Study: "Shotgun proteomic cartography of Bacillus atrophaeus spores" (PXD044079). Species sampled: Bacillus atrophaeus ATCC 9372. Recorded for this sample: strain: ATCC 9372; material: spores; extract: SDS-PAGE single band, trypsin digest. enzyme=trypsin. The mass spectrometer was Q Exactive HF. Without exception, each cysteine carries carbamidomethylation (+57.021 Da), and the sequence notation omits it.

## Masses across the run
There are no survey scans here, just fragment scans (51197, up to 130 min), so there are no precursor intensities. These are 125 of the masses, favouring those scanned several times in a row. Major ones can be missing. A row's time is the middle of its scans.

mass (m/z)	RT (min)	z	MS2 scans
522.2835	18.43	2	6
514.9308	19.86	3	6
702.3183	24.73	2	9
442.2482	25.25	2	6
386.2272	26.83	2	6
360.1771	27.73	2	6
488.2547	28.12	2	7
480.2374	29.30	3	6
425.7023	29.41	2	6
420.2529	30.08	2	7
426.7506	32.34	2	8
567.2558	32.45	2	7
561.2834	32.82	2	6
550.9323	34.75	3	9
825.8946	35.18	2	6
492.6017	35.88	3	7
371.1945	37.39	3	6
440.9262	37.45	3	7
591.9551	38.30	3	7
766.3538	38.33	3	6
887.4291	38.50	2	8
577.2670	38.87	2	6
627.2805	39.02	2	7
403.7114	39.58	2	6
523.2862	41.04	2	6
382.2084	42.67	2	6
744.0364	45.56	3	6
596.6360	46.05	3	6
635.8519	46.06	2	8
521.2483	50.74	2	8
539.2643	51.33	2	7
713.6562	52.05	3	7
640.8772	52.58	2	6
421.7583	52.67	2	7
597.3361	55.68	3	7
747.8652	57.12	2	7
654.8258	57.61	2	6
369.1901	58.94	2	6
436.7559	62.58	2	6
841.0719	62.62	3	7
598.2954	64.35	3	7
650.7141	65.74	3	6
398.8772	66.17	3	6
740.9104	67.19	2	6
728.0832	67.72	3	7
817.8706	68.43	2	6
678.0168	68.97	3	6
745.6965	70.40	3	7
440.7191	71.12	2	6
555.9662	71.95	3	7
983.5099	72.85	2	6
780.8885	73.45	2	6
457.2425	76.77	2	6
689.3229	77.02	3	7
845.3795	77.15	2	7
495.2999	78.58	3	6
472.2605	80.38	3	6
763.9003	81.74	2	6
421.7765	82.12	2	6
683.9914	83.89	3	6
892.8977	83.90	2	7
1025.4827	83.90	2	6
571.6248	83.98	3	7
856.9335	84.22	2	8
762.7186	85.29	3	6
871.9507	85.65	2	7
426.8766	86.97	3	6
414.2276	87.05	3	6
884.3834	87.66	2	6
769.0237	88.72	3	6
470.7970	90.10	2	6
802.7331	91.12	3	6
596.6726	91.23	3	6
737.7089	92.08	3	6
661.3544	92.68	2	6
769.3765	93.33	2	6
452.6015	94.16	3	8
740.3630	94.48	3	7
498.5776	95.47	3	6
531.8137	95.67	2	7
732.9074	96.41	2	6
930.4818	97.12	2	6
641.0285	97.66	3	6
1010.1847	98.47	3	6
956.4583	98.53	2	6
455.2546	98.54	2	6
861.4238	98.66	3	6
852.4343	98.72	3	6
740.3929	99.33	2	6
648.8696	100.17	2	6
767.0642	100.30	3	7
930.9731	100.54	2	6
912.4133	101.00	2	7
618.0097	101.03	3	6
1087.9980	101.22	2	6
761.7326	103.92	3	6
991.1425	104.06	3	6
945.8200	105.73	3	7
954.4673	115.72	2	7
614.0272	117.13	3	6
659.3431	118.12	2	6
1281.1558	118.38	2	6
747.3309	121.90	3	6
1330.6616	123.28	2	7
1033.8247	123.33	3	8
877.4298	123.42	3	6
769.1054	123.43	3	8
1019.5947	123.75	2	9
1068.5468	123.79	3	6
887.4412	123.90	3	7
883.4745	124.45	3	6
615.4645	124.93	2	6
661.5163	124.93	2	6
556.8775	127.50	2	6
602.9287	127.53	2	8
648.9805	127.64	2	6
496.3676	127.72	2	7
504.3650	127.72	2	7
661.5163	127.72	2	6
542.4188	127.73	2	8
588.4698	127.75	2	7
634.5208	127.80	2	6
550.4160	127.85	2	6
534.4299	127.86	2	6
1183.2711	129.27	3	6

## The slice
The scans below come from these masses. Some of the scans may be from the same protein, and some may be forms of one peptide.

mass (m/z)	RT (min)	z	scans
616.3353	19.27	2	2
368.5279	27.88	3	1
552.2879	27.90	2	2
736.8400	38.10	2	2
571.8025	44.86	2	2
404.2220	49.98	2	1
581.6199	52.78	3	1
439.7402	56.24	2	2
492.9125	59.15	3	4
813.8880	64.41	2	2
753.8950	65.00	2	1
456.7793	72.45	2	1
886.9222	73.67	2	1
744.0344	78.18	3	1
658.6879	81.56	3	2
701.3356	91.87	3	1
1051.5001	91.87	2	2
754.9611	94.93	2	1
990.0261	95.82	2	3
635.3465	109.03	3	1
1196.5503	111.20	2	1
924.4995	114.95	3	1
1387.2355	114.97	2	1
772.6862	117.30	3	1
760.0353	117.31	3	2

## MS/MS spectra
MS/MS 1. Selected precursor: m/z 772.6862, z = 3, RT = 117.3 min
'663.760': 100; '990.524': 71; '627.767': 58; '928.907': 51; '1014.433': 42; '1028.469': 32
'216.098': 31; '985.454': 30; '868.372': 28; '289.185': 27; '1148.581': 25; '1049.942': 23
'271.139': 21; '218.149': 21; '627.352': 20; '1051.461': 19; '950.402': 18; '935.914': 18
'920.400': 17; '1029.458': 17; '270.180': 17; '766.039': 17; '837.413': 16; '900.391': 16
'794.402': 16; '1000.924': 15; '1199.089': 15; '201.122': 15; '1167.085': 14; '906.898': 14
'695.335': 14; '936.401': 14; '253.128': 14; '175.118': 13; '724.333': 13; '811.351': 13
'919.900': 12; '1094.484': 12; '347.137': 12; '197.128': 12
Possible identities:
* AGSMIGFFFTNDPVVNYEAAK, carrying a potassium ion in place of a proton (+37.956 Da) at an undetermined site (90%)
Peak labels: 990.524: y9, 928.907: y16++, 216.098: b3, 985.454: y17++, 289.185: y3, 218.149: y2, 920.400: y16-NH3++, 900.391: y15++, 794.402: y7, 201.122: y2-NH3, 695.335: y6, 919.900: y16-H2O++, 1094.484: y19++, 347.137: b4

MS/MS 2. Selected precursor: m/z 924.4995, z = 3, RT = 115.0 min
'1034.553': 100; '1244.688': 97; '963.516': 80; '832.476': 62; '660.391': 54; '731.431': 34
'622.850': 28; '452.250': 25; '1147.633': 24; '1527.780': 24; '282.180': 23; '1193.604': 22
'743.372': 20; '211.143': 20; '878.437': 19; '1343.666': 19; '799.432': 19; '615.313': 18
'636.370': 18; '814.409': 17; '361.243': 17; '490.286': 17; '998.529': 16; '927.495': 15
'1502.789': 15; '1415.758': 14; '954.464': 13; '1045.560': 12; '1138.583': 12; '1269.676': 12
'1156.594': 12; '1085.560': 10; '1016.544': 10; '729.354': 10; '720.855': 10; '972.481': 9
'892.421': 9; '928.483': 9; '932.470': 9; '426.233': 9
Possible identities:
* IAPSGPIYQAGTLSGNPLAMTAGLETLK (90%)
Peak labels: 1034.553: y10, 1244.688: y12, 963.516: y9, 832.476: y8, 660.391: y6, 731.431: y7, 622.850: y12++, 452.250: int PSGPI, 1147.633: y11, 1527.780: b16, 282.180: b3, 211.143: int PI, 799.432: b8, 615.313: int PSGPIY, 636.370: b7, 361.243: y3, 490.286: y4, 998.529: b10, 927.495: b9, 1502.789: y15, 1415.758: y14, 1138.583: b12-H2O, 1269.676: b13, 1156.594: b12, 1016.544: y10-H2O, 426.233: b5

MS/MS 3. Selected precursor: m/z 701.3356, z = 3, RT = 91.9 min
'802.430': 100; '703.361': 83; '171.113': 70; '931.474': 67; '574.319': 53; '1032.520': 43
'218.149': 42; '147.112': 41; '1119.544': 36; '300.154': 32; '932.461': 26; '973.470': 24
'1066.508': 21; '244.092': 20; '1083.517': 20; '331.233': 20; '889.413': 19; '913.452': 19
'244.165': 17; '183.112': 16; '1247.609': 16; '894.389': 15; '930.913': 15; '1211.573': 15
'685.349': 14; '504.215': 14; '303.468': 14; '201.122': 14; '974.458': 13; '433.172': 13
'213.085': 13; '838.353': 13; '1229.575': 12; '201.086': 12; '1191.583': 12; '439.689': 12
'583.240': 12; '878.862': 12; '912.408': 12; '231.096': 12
Possible identities:
* VAEYGTSFGASTEVENELAK (99%)
Peak labels: 802.430: y7, 703.361: y6, 171.113: b2, 931.474: y8, 574.319: y5, 1032.520: y9, 218.149: y2, 147.112: y1, 1119.544: y10, 300.154: b3, 244.092: int EN, 331.233: y3, 913.452: y8-H2O, 1247.609: y12, 894.389: b9-H2O, 685.349: y6-H2O, 201.122: y2-NH3, 213.085: int TE-H2O, 201.086: int AE, 912.408: b9, 231.096: int TE

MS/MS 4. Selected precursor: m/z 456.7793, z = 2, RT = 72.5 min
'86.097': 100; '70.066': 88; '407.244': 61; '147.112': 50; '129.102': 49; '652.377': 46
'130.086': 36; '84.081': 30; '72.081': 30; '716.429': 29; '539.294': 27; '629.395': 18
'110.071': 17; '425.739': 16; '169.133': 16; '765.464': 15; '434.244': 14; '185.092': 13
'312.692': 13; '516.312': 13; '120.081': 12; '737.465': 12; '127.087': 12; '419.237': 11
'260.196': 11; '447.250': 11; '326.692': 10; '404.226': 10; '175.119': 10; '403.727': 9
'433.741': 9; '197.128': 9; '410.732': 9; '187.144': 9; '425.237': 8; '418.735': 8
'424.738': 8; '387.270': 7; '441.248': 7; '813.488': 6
Possible identities:
* VPSLEIVR (99%)
Peak labels: 86.097: imm L/I, 70.066: imm P, 407.244: y7++, 72.081: imm V, 716.429: y6, 629.395: y5, 169.133: a2, 185.092: int PS, 516.312: y4, 175.119: y1, 197.128: b2, 387.270: y3, 813.488: y7

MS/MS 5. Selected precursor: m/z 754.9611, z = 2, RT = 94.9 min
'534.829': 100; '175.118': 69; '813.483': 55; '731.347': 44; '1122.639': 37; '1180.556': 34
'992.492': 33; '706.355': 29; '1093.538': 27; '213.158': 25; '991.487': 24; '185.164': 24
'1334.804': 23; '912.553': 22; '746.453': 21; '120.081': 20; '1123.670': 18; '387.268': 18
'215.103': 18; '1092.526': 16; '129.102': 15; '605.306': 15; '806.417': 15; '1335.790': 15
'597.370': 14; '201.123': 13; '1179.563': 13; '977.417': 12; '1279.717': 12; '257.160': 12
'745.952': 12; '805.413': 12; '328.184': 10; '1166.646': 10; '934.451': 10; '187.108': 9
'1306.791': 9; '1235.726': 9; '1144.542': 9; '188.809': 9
Against scan 4, the neutral mass is about 596.36 Da heavier. Shared peaks include that scan's y1, y3 and y7.
Possible identities:
* LVIDRVPSLEIVR (99%)
Peak labels: 534.829: y9++, 175.118: y1, 813.483: y7, 1122.639: b10, 213.158: b2, 185.164: a2, 1334.804: b12, 912.553: y8, 746.453: parent-NH3++, 387.268: y3, 597.370: b5, 201.123: int SL, 1279.717: y11-NH3, 257.160: y2-NH3, 745.952: parent-H2O++, 1166.646: y10-NH3, 1235.726: b11
Probably co-isolated: VDLSTGEVTGMIER, 2+, precursor 753.88. Ions: 215.103: b2, 328.184: b3, 605.306: y5, 706.355: y6, 991.487: y9, 1092.526: y10, 1179.563: y11

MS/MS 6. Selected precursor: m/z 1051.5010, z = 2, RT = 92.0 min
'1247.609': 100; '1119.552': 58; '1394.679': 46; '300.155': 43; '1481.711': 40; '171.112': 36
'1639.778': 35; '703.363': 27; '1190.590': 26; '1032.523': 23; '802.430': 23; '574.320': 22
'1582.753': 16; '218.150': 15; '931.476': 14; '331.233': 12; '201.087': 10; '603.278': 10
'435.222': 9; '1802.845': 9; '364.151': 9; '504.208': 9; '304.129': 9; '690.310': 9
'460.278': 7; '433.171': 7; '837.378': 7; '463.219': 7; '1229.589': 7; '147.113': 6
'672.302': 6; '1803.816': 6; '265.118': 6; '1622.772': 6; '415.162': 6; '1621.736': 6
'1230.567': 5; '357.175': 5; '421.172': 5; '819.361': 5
Same neutral mass as scan 3, in a different charge state and at about the same time. The peaks in common include scan 3's y3, y5, y6, y7, y8, y9, y10 and y12.
Possible identities:
* VAEYGTSFGASTEVENELAK (99%)
Peak labels: 1247.609: y12, 1119.552: y10, 1394.679: y13, 300.155: b3, 1481.711: y14, 171.112: b2, 1639.778: y16, 703.363: y6, 1190.590: y11, 1032.523: y9, 802.430: y7, 574.320: y5, 1582.753: y15, 218.150: y2, 931.476: y8, 331.233: y3, 201.087: int AE, 603.278: b6-H2O, 435.222: a4, 1802.845: y17, 364.151: int AEY, 690.310: b7-H2O, 460.278: y4, 837.378: b8-H2O, 463.219: b4, 1229.589: y12-H2O, 147.113: y1, 357.175: int NEL, 421.172: int AEYG

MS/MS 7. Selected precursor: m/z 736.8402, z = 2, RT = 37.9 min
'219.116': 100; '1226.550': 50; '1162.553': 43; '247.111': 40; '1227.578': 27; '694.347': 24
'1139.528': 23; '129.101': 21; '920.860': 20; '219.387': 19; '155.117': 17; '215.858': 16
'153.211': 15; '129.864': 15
Possible identities:
* M[Oxidation]VSSGTEATM[Oxidation]SALR (60%)
Peak labels: 219.116: a2, 1226.550: y12, 247.111: b2, 694.347: y6, 1139.528: y11

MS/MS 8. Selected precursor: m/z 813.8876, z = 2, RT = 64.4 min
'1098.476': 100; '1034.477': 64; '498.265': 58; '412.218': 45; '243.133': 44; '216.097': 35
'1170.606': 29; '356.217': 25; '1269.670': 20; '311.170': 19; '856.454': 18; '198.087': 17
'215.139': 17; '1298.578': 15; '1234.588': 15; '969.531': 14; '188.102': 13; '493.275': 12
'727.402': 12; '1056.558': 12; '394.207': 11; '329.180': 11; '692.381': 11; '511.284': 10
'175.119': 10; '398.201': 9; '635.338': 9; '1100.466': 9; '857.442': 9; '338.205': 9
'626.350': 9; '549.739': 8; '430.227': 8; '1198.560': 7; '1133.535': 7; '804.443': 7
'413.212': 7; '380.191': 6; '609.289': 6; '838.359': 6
Possible identities:
* NTITVPYNDM[Oxidation]ESVK (99%)
Peak labels: 1098.476: y9, 1034.477: y9-CH4SO, 412.218: b4-H2O, 216.097: b2, 311.170: b3-H2O, 198.087: b2-H2O, 215.139: int TI, 1298.578: y11, 1234.588: y11-CH4SO, 188.102: a2, 329.180: b3, 511.284: b5-H2O, 626.350: b6, 549.739: y9++, 430.227: b4, 1133.535: y10-CH4SO, 609.289: y5, 838.359: y7
Probably co-isolated: ELIVNSIETKPPER, 2+, precursor 812.95. Ions: 175.119: y1, 243.133: b2, 356.217: b3, 498.265: y4, 727.402: y6, 856.454: y7, 969.531: y8, 1056.558: y9, 1170.606: y10, 1269.670: y11

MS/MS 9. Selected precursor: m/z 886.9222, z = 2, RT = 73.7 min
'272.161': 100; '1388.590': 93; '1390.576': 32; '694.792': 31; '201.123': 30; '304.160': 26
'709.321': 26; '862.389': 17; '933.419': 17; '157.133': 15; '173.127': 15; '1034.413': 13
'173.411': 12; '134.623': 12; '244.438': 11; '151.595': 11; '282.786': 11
Possible identities:
* SIAIPDNEAGDVTADER (90%)
Peak labels: 272.161: b3, 1388.590: y13, 694.792: y13++, 201.123: b2, 304.160: y2, 862.389: y8, 933.419: y9, 173.127: a2

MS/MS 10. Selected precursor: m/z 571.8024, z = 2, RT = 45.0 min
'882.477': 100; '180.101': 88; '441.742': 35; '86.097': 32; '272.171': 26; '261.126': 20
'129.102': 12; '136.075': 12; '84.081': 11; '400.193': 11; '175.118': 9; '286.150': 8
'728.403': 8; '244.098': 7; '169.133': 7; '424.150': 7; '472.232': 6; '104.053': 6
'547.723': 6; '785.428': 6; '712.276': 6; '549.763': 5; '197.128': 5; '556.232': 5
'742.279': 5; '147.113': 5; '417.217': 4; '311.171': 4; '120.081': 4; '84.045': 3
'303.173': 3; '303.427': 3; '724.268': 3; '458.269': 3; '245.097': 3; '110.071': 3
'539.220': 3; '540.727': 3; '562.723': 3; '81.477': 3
Possible identities:
* LM[Oxidation]PGGVNSPVR (98%)
Peak labels: 882.477: y9, 441.742: y9++, 86.097: imm L/I, 261.126: b2, 175.118: y1, 728.403: y7, 104.053: imm M, 785.428: y8, 197.128: b2-CH4SO, 311.171: int PGGV, 458.269: y4

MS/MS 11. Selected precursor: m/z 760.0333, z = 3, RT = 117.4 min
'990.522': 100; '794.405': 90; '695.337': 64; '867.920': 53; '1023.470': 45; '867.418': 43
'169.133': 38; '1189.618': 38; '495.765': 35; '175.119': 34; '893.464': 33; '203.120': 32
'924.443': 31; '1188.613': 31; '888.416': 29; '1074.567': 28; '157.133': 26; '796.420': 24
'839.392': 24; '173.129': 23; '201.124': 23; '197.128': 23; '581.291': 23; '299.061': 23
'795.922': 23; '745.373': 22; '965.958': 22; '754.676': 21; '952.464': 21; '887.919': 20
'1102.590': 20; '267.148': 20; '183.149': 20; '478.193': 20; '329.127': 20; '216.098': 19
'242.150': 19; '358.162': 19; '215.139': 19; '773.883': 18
Compared with scan 1, this peptide measures about 37.96 Da lighter. Shared peaks include scan 1's b3, y6, y7 and y9.
Possible identities:
* AGSMIGFFFTNDPVVNYEAAK (90%)
Peak labels: 990.522: y9, 794.405: y7, 695.337: y6, 1023.470: y18-NH3++, 495.765: y9++, 893.464: y8, 201.124: y2-NH3, 581.291: y5, 478.193: int FTND, 329.127: b4-H2O, 216.098: b3

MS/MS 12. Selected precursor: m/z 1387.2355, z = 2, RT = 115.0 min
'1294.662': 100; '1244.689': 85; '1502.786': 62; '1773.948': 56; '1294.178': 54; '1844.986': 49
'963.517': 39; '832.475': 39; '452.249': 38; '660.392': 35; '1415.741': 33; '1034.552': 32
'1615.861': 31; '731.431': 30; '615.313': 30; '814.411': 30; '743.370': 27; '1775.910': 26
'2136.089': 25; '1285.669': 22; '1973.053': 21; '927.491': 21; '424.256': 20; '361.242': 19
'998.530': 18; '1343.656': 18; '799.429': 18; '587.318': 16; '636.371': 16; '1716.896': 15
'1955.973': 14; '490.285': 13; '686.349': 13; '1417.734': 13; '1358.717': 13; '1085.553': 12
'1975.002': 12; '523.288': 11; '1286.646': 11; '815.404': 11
Possible identities:
* IAPSGPIYQAGTLSGNPLAMTAGLETLK via the M+2 peak (99%)
Peak labels: 1244.689: y12, 1502.786: y15, 1773.948: y18, 1294.178: y26++, 1844.986: y19, 963.517: y9, 832.475: y8, 452.249: int PSGPI, 660.392: y6, 1415.741: y14, 1034.552: y10, 1615.861: y16, 731.431: y7, 615.313: int PSGPIY, 743.370: y15-NH3++, 2136.089: y21, 1285.669: y26-NH3++, 1973.053: y20, 927.491: b9, 361.242: y3, 998.530: b10, 799.429: b8, 636.371: b7, 1716.896: y17, 1955.973: y20-NH3, 490.285: y4, 1358.717: y13, 523.288: b6

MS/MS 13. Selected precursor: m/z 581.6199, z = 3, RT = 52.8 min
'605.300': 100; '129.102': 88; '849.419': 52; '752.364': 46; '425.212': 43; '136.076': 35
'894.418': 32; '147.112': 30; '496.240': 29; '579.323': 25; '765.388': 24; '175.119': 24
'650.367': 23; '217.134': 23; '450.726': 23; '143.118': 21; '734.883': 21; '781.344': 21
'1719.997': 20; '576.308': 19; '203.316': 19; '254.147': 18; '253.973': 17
Possible identities:
* ISHQLADEPFSNTGAR (90%)
Peak labels: 605.300: y6, 849.419: y8, 752.364: y7, 425.212: y8++, 894.418: b8, 496.240: b9++, 579.323: b5, 765.388: b7, 175.119: y1, 650.367: b6

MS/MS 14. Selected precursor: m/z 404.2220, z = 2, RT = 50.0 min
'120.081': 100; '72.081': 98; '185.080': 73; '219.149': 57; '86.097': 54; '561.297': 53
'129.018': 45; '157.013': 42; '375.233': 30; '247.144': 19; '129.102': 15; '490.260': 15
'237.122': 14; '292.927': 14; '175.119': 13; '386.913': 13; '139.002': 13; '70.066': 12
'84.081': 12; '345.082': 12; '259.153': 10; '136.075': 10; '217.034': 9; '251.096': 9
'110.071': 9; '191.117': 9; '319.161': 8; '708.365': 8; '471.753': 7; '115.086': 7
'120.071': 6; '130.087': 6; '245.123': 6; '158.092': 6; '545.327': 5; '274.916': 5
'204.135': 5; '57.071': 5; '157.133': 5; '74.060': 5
Possible identities:
* VFADISR (99%)
Peak labels: 120.081: imm F, 72.081: imm V, 219.149: a2, 86.097: imm L/I, 561.297: y5, 375.233: y3, 247.144: b2, 490.260: y4, 237.122: y4-NH3++, 175.119: y1, 708.365: y6, 245.123: y2-NH3, 158.092: y1-NH3

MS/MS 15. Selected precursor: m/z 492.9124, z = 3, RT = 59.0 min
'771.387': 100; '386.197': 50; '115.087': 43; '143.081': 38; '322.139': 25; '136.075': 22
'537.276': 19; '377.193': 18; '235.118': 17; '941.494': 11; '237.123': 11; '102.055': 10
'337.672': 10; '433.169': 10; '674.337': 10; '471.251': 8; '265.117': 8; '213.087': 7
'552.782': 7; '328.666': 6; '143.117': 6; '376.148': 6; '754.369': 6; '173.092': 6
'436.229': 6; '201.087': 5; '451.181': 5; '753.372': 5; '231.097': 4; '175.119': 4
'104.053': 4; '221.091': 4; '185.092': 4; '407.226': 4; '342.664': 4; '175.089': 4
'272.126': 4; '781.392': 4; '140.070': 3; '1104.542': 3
Possible identities:
* AAETYGIPHTFNR (99%)
Peak labels: 771.387: y6, 386.197: y6++, 115.087: a2, 143.081: b2, 322.139: int TYG, 136.075: imm Y, 537.276: y4, 377.193: y6-H2O++, 235.118: int PH, 941.494: y8, 237.123: int TY-CO, 102.055: imm E, 337.672: y5++, 674.337: y5, 471.251: y8++, 265.117: int TY, 213.087: int ET-H2O, 552.782: y9++, 328.666: y5-H2O++, 173.092: int AE-CO, 436.229: y3, 201.087: int AE, 451.181: int ETYG, 753.372: y6-H2O, 231.097: int ET, 175.119: y1, 221.091: int YG, 272.126: b3

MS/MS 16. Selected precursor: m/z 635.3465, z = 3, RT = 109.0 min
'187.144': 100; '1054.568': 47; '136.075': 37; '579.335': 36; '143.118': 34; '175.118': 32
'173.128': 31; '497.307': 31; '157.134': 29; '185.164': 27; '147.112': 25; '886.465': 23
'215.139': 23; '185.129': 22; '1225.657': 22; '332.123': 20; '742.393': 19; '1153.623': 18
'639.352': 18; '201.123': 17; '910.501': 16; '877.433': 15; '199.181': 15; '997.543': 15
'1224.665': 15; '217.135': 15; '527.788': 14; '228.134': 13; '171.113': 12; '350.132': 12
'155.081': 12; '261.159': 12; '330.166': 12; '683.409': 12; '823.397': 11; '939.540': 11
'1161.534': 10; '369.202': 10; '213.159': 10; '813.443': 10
Possible identities:
* TIDSFIAVGSGTIHDIVR via the M+3 peak (99%)
Peak labels: 187.144: a2, 1054.568: y10, 175.118: y1, 886.465: b9-H2O, 215.139: b2, 332.123: int DSF-H2O, 1153.623: y11, 639.352: y5, 910.501: y8, 997.543: y9, 1224.665: y12, 527.788: y10++, 228.134: int AVG, 350.132: int DSF, 330.166: b3

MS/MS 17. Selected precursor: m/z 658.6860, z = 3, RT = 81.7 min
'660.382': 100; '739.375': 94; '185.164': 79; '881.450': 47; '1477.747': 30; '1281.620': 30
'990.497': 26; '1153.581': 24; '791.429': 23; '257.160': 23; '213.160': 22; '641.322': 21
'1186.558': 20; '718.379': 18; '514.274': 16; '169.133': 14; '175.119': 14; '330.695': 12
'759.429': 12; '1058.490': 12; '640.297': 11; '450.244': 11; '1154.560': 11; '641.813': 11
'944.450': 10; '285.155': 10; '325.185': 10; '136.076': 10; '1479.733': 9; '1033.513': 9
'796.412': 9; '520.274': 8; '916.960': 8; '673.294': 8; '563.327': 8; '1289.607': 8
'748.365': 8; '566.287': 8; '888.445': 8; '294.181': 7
Possible identities:
* VIGGGLPVGAYGGKAEIMER (90%)
Peak labels: 739.375: y14++, 185.164: a2, 881.450: y18++, 1477.747: y14, 1281.620: y12, 990.497: y9, 1153.581: y10, 257.160: int GKA, 213.160: b2, 641.322: y12++, 175.119: y1, 285.155: int IGGG, 325.185: int GGLP, 136.076: imm Y, 748.365: y6
Probably co-isolated: SGGGVRPGFEGGQMPLFQR, 3+, precursor 659.66. Ions: 450.244: y3, 514.274: b6, 563.327: y4, 660.382: y5, 1186.558: b13

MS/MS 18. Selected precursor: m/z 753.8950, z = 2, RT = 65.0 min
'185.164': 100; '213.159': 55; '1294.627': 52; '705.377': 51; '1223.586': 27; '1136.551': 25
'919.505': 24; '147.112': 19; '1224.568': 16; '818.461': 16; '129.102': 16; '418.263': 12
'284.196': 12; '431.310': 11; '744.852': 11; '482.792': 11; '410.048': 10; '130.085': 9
Possible identities:
* VIASGCTLGTESLAK (99%)
Peak labels: 185.164: a2, 213.159: b2, 1294.627: y13, 705.377: y7, 1223.586: y12, 1136.551: y11, 919.505: y9, 147.112: y1, 818.461: y8, 129.102: y1-H2O, 418.263: y4, 284.196: b3, 130.085: y1-NH3

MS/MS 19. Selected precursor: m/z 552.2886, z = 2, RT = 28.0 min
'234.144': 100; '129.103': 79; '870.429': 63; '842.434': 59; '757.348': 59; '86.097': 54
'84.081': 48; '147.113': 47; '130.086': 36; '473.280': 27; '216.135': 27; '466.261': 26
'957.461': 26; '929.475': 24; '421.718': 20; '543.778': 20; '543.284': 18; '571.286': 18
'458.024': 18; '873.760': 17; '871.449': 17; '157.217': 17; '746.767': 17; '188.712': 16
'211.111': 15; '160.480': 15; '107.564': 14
Possible identities:
* GDRLEEGISK (99%)
Peak labels: 234.144: y2, 129.103: y1-H2O, 870.429: b8, 842.434: a8, 757.348: b7, 86.097: imm L/I, 84.081: imm K-NH3, 147.113: y1, 130.086: y1-NH3, 216.135: y2-H2O, 466.261: y8++, 957.461: b9, 543.778: parent-NH3++, 543.284: parent-H2O++, 571.286: b5

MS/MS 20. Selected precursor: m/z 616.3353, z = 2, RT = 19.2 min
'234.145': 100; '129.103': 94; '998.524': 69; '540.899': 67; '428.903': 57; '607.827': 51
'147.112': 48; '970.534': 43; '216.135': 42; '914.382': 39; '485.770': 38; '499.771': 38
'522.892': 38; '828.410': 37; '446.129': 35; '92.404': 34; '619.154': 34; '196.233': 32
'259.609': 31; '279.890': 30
Relative to scan 19, the neutral mass is about 128.09 Da heavier. The peaks in common include that scan's y1 and y2. Moved by the same mass: that scan's b8 to 998.524 (b9 here).
Possible identities:
* KGDRLEEGISK (90%)
Peak labels: 234.145: y2, 129.103: y1-H2O, 998.524: b9, 607.827: parent-NH3++, 147.112: y1, 970.534: a9, 216.135: y2-H2O, 499.771: b9++, 828.410: b7

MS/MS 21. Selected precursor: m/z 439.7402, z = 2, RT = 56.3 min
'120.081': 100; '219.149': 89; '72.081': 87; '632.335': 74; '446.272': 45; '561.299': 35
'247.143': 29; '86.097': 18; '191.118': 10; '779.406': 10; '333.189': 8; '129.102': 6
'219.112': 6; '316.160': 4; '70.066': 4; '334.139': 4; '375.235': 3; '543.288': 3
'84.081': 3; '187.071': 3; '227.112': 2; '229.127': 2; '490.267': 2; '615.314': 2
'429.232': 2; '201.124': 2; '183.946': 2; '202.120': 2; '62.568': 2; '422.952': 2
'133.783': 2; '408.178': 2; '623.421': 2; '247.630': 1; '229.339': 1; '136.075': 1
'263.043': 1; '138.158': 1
Against scan 14, the neutral mass is about 71.04 Da heavier. Shared peaks include scan 14's b2. Moved by the same mass: scan 14's y3 to 446.272 (y4 here), y4 to 561.299 (y5 here), y5 to 632.335 (y6 here), y6 to 779.406 (y7 here).
Possible identities:
* VFADISRA (99%)
Peak labels: 120.081: imm F, 219.149: a2, 72.081: imm V, 632.335: y6, 446.272: y4, 561.299: y5, 247.143: b2, 86.097: imm L/I, 191.118: int FA-CO, 779.406: y7, 333.189: y3, 219.112: int FA, 316.160: y3-NH3, 334.139: int FAD, 543.288: y5-H2O, 187.071: int AD, 229.127: y2-NH3, 615.314: b6-H2O, 201.124: int IS

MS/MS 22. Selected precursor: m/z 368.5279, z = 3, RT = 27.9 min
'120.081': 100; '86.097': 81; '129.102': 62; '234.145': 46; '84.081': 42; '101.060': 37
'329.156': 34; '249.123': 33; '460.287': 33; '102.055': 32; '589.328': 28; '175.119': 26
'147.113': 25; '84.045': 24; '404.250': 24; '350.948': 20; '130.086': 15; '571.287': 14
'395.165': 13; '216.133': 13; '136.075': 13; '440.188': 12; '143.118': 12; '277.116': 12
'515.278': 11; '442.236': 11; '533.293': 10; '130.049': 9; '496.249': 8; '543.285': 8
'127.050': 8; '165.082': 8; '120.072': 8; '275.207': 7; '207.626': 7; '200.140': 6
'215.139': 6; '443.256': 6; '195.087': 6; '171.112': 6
The same neutral mass as scan 19, at another charge and at about the same time. Shared peaks include scan 19's b5, y1 and y2.
Possible identities:
* GDRLEEGISK (99%)
Peak labels: 86.097: imm L/I, 129.102: y1-H2O, 234.145: y2, 84.081: imm K-NH3, 329.156: b3, 102.055: imm E, 147.113: y1, 84.045: imm E-H2O, 404.250: y4, 130.086: y1-NH3, 571.287: b5, 216.133: y2-H2O, 515.278: y5-H2O, 533.293: y5, 543.285: a5, 165.082: b3++

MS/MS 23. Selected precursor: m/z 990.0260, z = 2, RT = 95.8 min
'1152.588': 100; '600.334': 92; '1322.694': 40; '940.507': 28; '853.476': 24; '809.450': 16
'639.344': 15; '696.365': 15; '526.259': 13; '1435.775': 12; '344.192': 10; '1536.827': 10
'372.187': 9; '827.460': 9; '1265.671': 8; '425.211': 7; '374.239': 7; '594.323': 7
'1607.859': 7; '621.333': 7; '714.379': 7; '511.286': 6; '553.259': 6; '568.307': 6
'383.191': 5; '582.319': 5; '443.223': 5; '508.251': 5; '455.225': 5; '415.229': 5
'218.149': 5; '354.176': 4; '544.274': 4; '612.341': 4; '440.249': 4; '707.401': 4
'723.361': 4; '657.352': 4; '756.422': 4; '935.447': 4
Possible identities:
* AGSGVATLGLPDSPGVPEGVAK (99%)
Peak labels: 1152.588: y12, 600.334: y6, 1322.694: y14, 940.507: y10, 853.476: y9, 809.450: b10-H2O, 639.344: b8-H2O, 696.365: b9-H2O, 526.259: b7-H2O, 1435.775: y15, 344.192: a5, 1536.827: y16, 372.187: b5, 827.460: b10, 1265.671: y13, 425.211: b6-H2O, 374.239: y4, 1607.859: y17, 714.379: b9, 553.259: int PDSPGV, 383.191: int GLPD, 582.319: y6-H2O, 443.223: b6, 415.229: a6, 218.149: y2, 354.176: b5-H2O, 544.274: b7, 657.352: b8, 756.422: y8

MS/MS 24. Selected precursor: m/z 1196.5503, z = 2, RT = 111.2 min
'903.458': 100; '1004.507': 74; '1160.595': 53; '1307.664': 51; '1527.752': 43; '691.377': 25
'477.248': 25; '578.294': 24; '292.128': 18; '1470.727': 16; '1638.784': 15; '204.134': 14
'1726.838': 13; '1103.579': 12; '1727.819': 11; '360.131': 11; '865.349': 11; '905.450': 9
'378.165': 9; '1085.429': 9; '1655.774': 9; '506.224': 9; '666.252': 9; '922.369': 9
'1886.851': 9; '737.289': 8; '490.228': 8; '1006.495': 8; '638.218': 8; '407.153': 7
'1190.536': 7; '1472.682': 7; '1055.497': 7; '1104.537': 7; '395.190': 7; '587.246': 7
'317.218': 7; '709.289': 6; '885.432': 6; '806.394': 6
Possible identities:
* VDYQCAQGYFGVTPDLTCLGK (99%)
Peak labels: 903.458: y8, 1004.507: y9, 1160.595: y11, 1307.664: y12, 1527.752: y14, 691.377: y6, 477.248: y4, 578.294: y5, 292.128: int YQ, 1470.727: y13, 1638.784: y15-NH3, 204.134: y2, 1726.838: y16, 1103.579: y10, 360.131: int QCA, 865.349: b7, 378.165: b3, 1085.429: b9, 506.224: b4, 666.252: b5, 922.369: b8, 737.289: b6, 407.153: int DYQ, 587.246: int PDLTC, 317.218: y3

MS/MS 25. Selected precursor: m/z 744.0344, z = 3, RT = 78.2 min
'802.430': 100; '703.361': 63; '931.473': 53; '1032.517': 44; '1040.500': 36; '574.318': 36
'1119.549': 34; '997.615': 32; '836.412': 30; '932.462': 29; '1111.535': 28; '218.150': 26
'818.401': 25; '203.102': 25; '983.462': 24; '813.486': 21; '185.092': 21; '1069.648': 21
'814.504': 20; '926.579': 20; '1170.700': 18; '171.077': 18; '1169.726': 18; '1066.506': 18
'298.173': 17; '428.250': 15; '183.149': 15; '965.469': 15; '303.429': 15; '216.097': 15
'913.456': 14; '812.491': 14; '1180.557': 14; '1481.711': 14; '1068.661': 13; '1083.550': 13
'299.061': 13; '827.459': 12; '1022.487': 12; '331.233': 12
Against scan 6, this peptide measures about 128.09 Da heavier. Shared peaks include scan 6's y3, y5, y6, y7, y8, y9, y10 and y14. Moved by the same mass: that scan's b3 to 428.250 (b4 here).
Possible identities:
* KVAEYGTSFGASTEVENELAK (99%)
Peak labels: 802.430: y7, 703.361: y6, 931.473: y8, 1032.517: y9, 1040.500: b10, 574.318: y5, 1119.549: y10, 836.412: b8, 1111.535: b11, 218.150: y2, 818.401: b8-H2O, 428.250: b4, 965.469: b9-H2O, 216.097: int GAS, 913.456: y8-H2O, 1180.557: b12-H2O, 1481.711: y14, 1083.550: a11, 1022.487: b10-H2O, 331.233: y3

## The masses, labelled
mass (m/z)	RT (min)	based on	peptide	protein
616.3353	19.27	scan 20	KGDRLEEGISK	hemL
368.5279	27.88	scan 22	GDRLEEGISK	hemL
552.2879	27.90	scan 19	GDRLEEGISK	hemL
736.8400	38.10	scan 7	M[Oxidation]VSSGTEATM[Oxidation]SALR (uncertain)	hemL, if the peptide is right
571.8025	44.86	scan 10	LM[Oxidation]PGGVNSPVR	hemL
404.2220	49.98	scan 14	VFADISR	hemL
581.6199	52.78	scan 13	ISHQLADEPFSNTGAR	Metabolite-phosphate dehydrogenase (A0ABM5M056)
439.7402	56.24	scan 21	VFADISRA	hemL
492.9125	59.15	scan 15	AAETYGIPHTFNR	hemL
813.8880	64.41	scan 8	NTITVPYNDM[Oxidation]ESVK	hemL
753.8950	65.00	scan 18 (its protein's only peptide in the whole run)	VIASGCTLGTESLAK	Delta-aminolevulinic acid dehydratase (A0ABM5LWM0) (rests on one peptide)
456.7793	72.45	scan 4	VPSLEIVR	hemL
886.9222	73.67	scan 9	SIAIPDNEAGDVTADER	Metabolite-phosphate dehydrogenase (A0ABM5M056)
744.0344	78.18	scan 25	KVAEYGTSFGASTEVENELAK	hemL
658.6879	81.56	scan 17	VIGGGLPVGAYGGKAEIMER	hemL
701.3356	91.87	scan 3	VAEYGTSFGASTEVENELAK	hemL
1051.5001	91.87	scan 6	VAEYGTSFGASTEVENELAK	hemL
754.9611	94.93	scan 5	LVIDRVPSLEIVR	hemL
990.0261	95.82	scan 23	AGSGVATLGLPDSPGVPEGVAK	hemL
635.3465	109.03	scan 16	TIDSFIAVGSGTIHDIVR via the M+3 peak	Metabolite-phosphate dehydrogenase (A0ABM5M056)
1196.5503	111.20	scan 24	VDYQCAQGYFGVTPDLTCLGK	hemL
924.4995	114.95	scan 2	IAPSGPIYQAGTLSGNPLAMTAGLETLK	hemL
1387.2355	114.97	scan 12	IAPSGPIYQAGTLSGNPLAMTAGLETLK via the M+2 peak	hemL
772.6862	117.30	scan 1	AGSMIGFFFTNDPVVNYEAAK plus a potassium ion in place of a proton (+37.956 Da), site not determined	hemL
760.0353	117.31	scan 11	AGSMIGFFFTNDPVVNYEAAK	hemL

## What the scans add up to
- Scans 1, 2, 3, 4, 5, 6, 8, 10, 11, 12, 14, 15, 17, 19, 20, 21, 22, 23, 24 and 25: 16 peptides of Glutamate-1-semialdehyde 2,1-aminomutase (hemL, A0ABM5LZJ0). These scans cover residues 17-27, 80-113, 156-191, 248-316, 329-373 and 423-430 of its 430 residues. Scan 7 may belong here too.
- Scans 9, 13 and 16: 3 peptides of Metabolite-phosphate dehydrogenase (BATR1942_12140, A0ABM5M056). These scans cover residues 78-94, 106-123 and 203-218 of its 394 residues.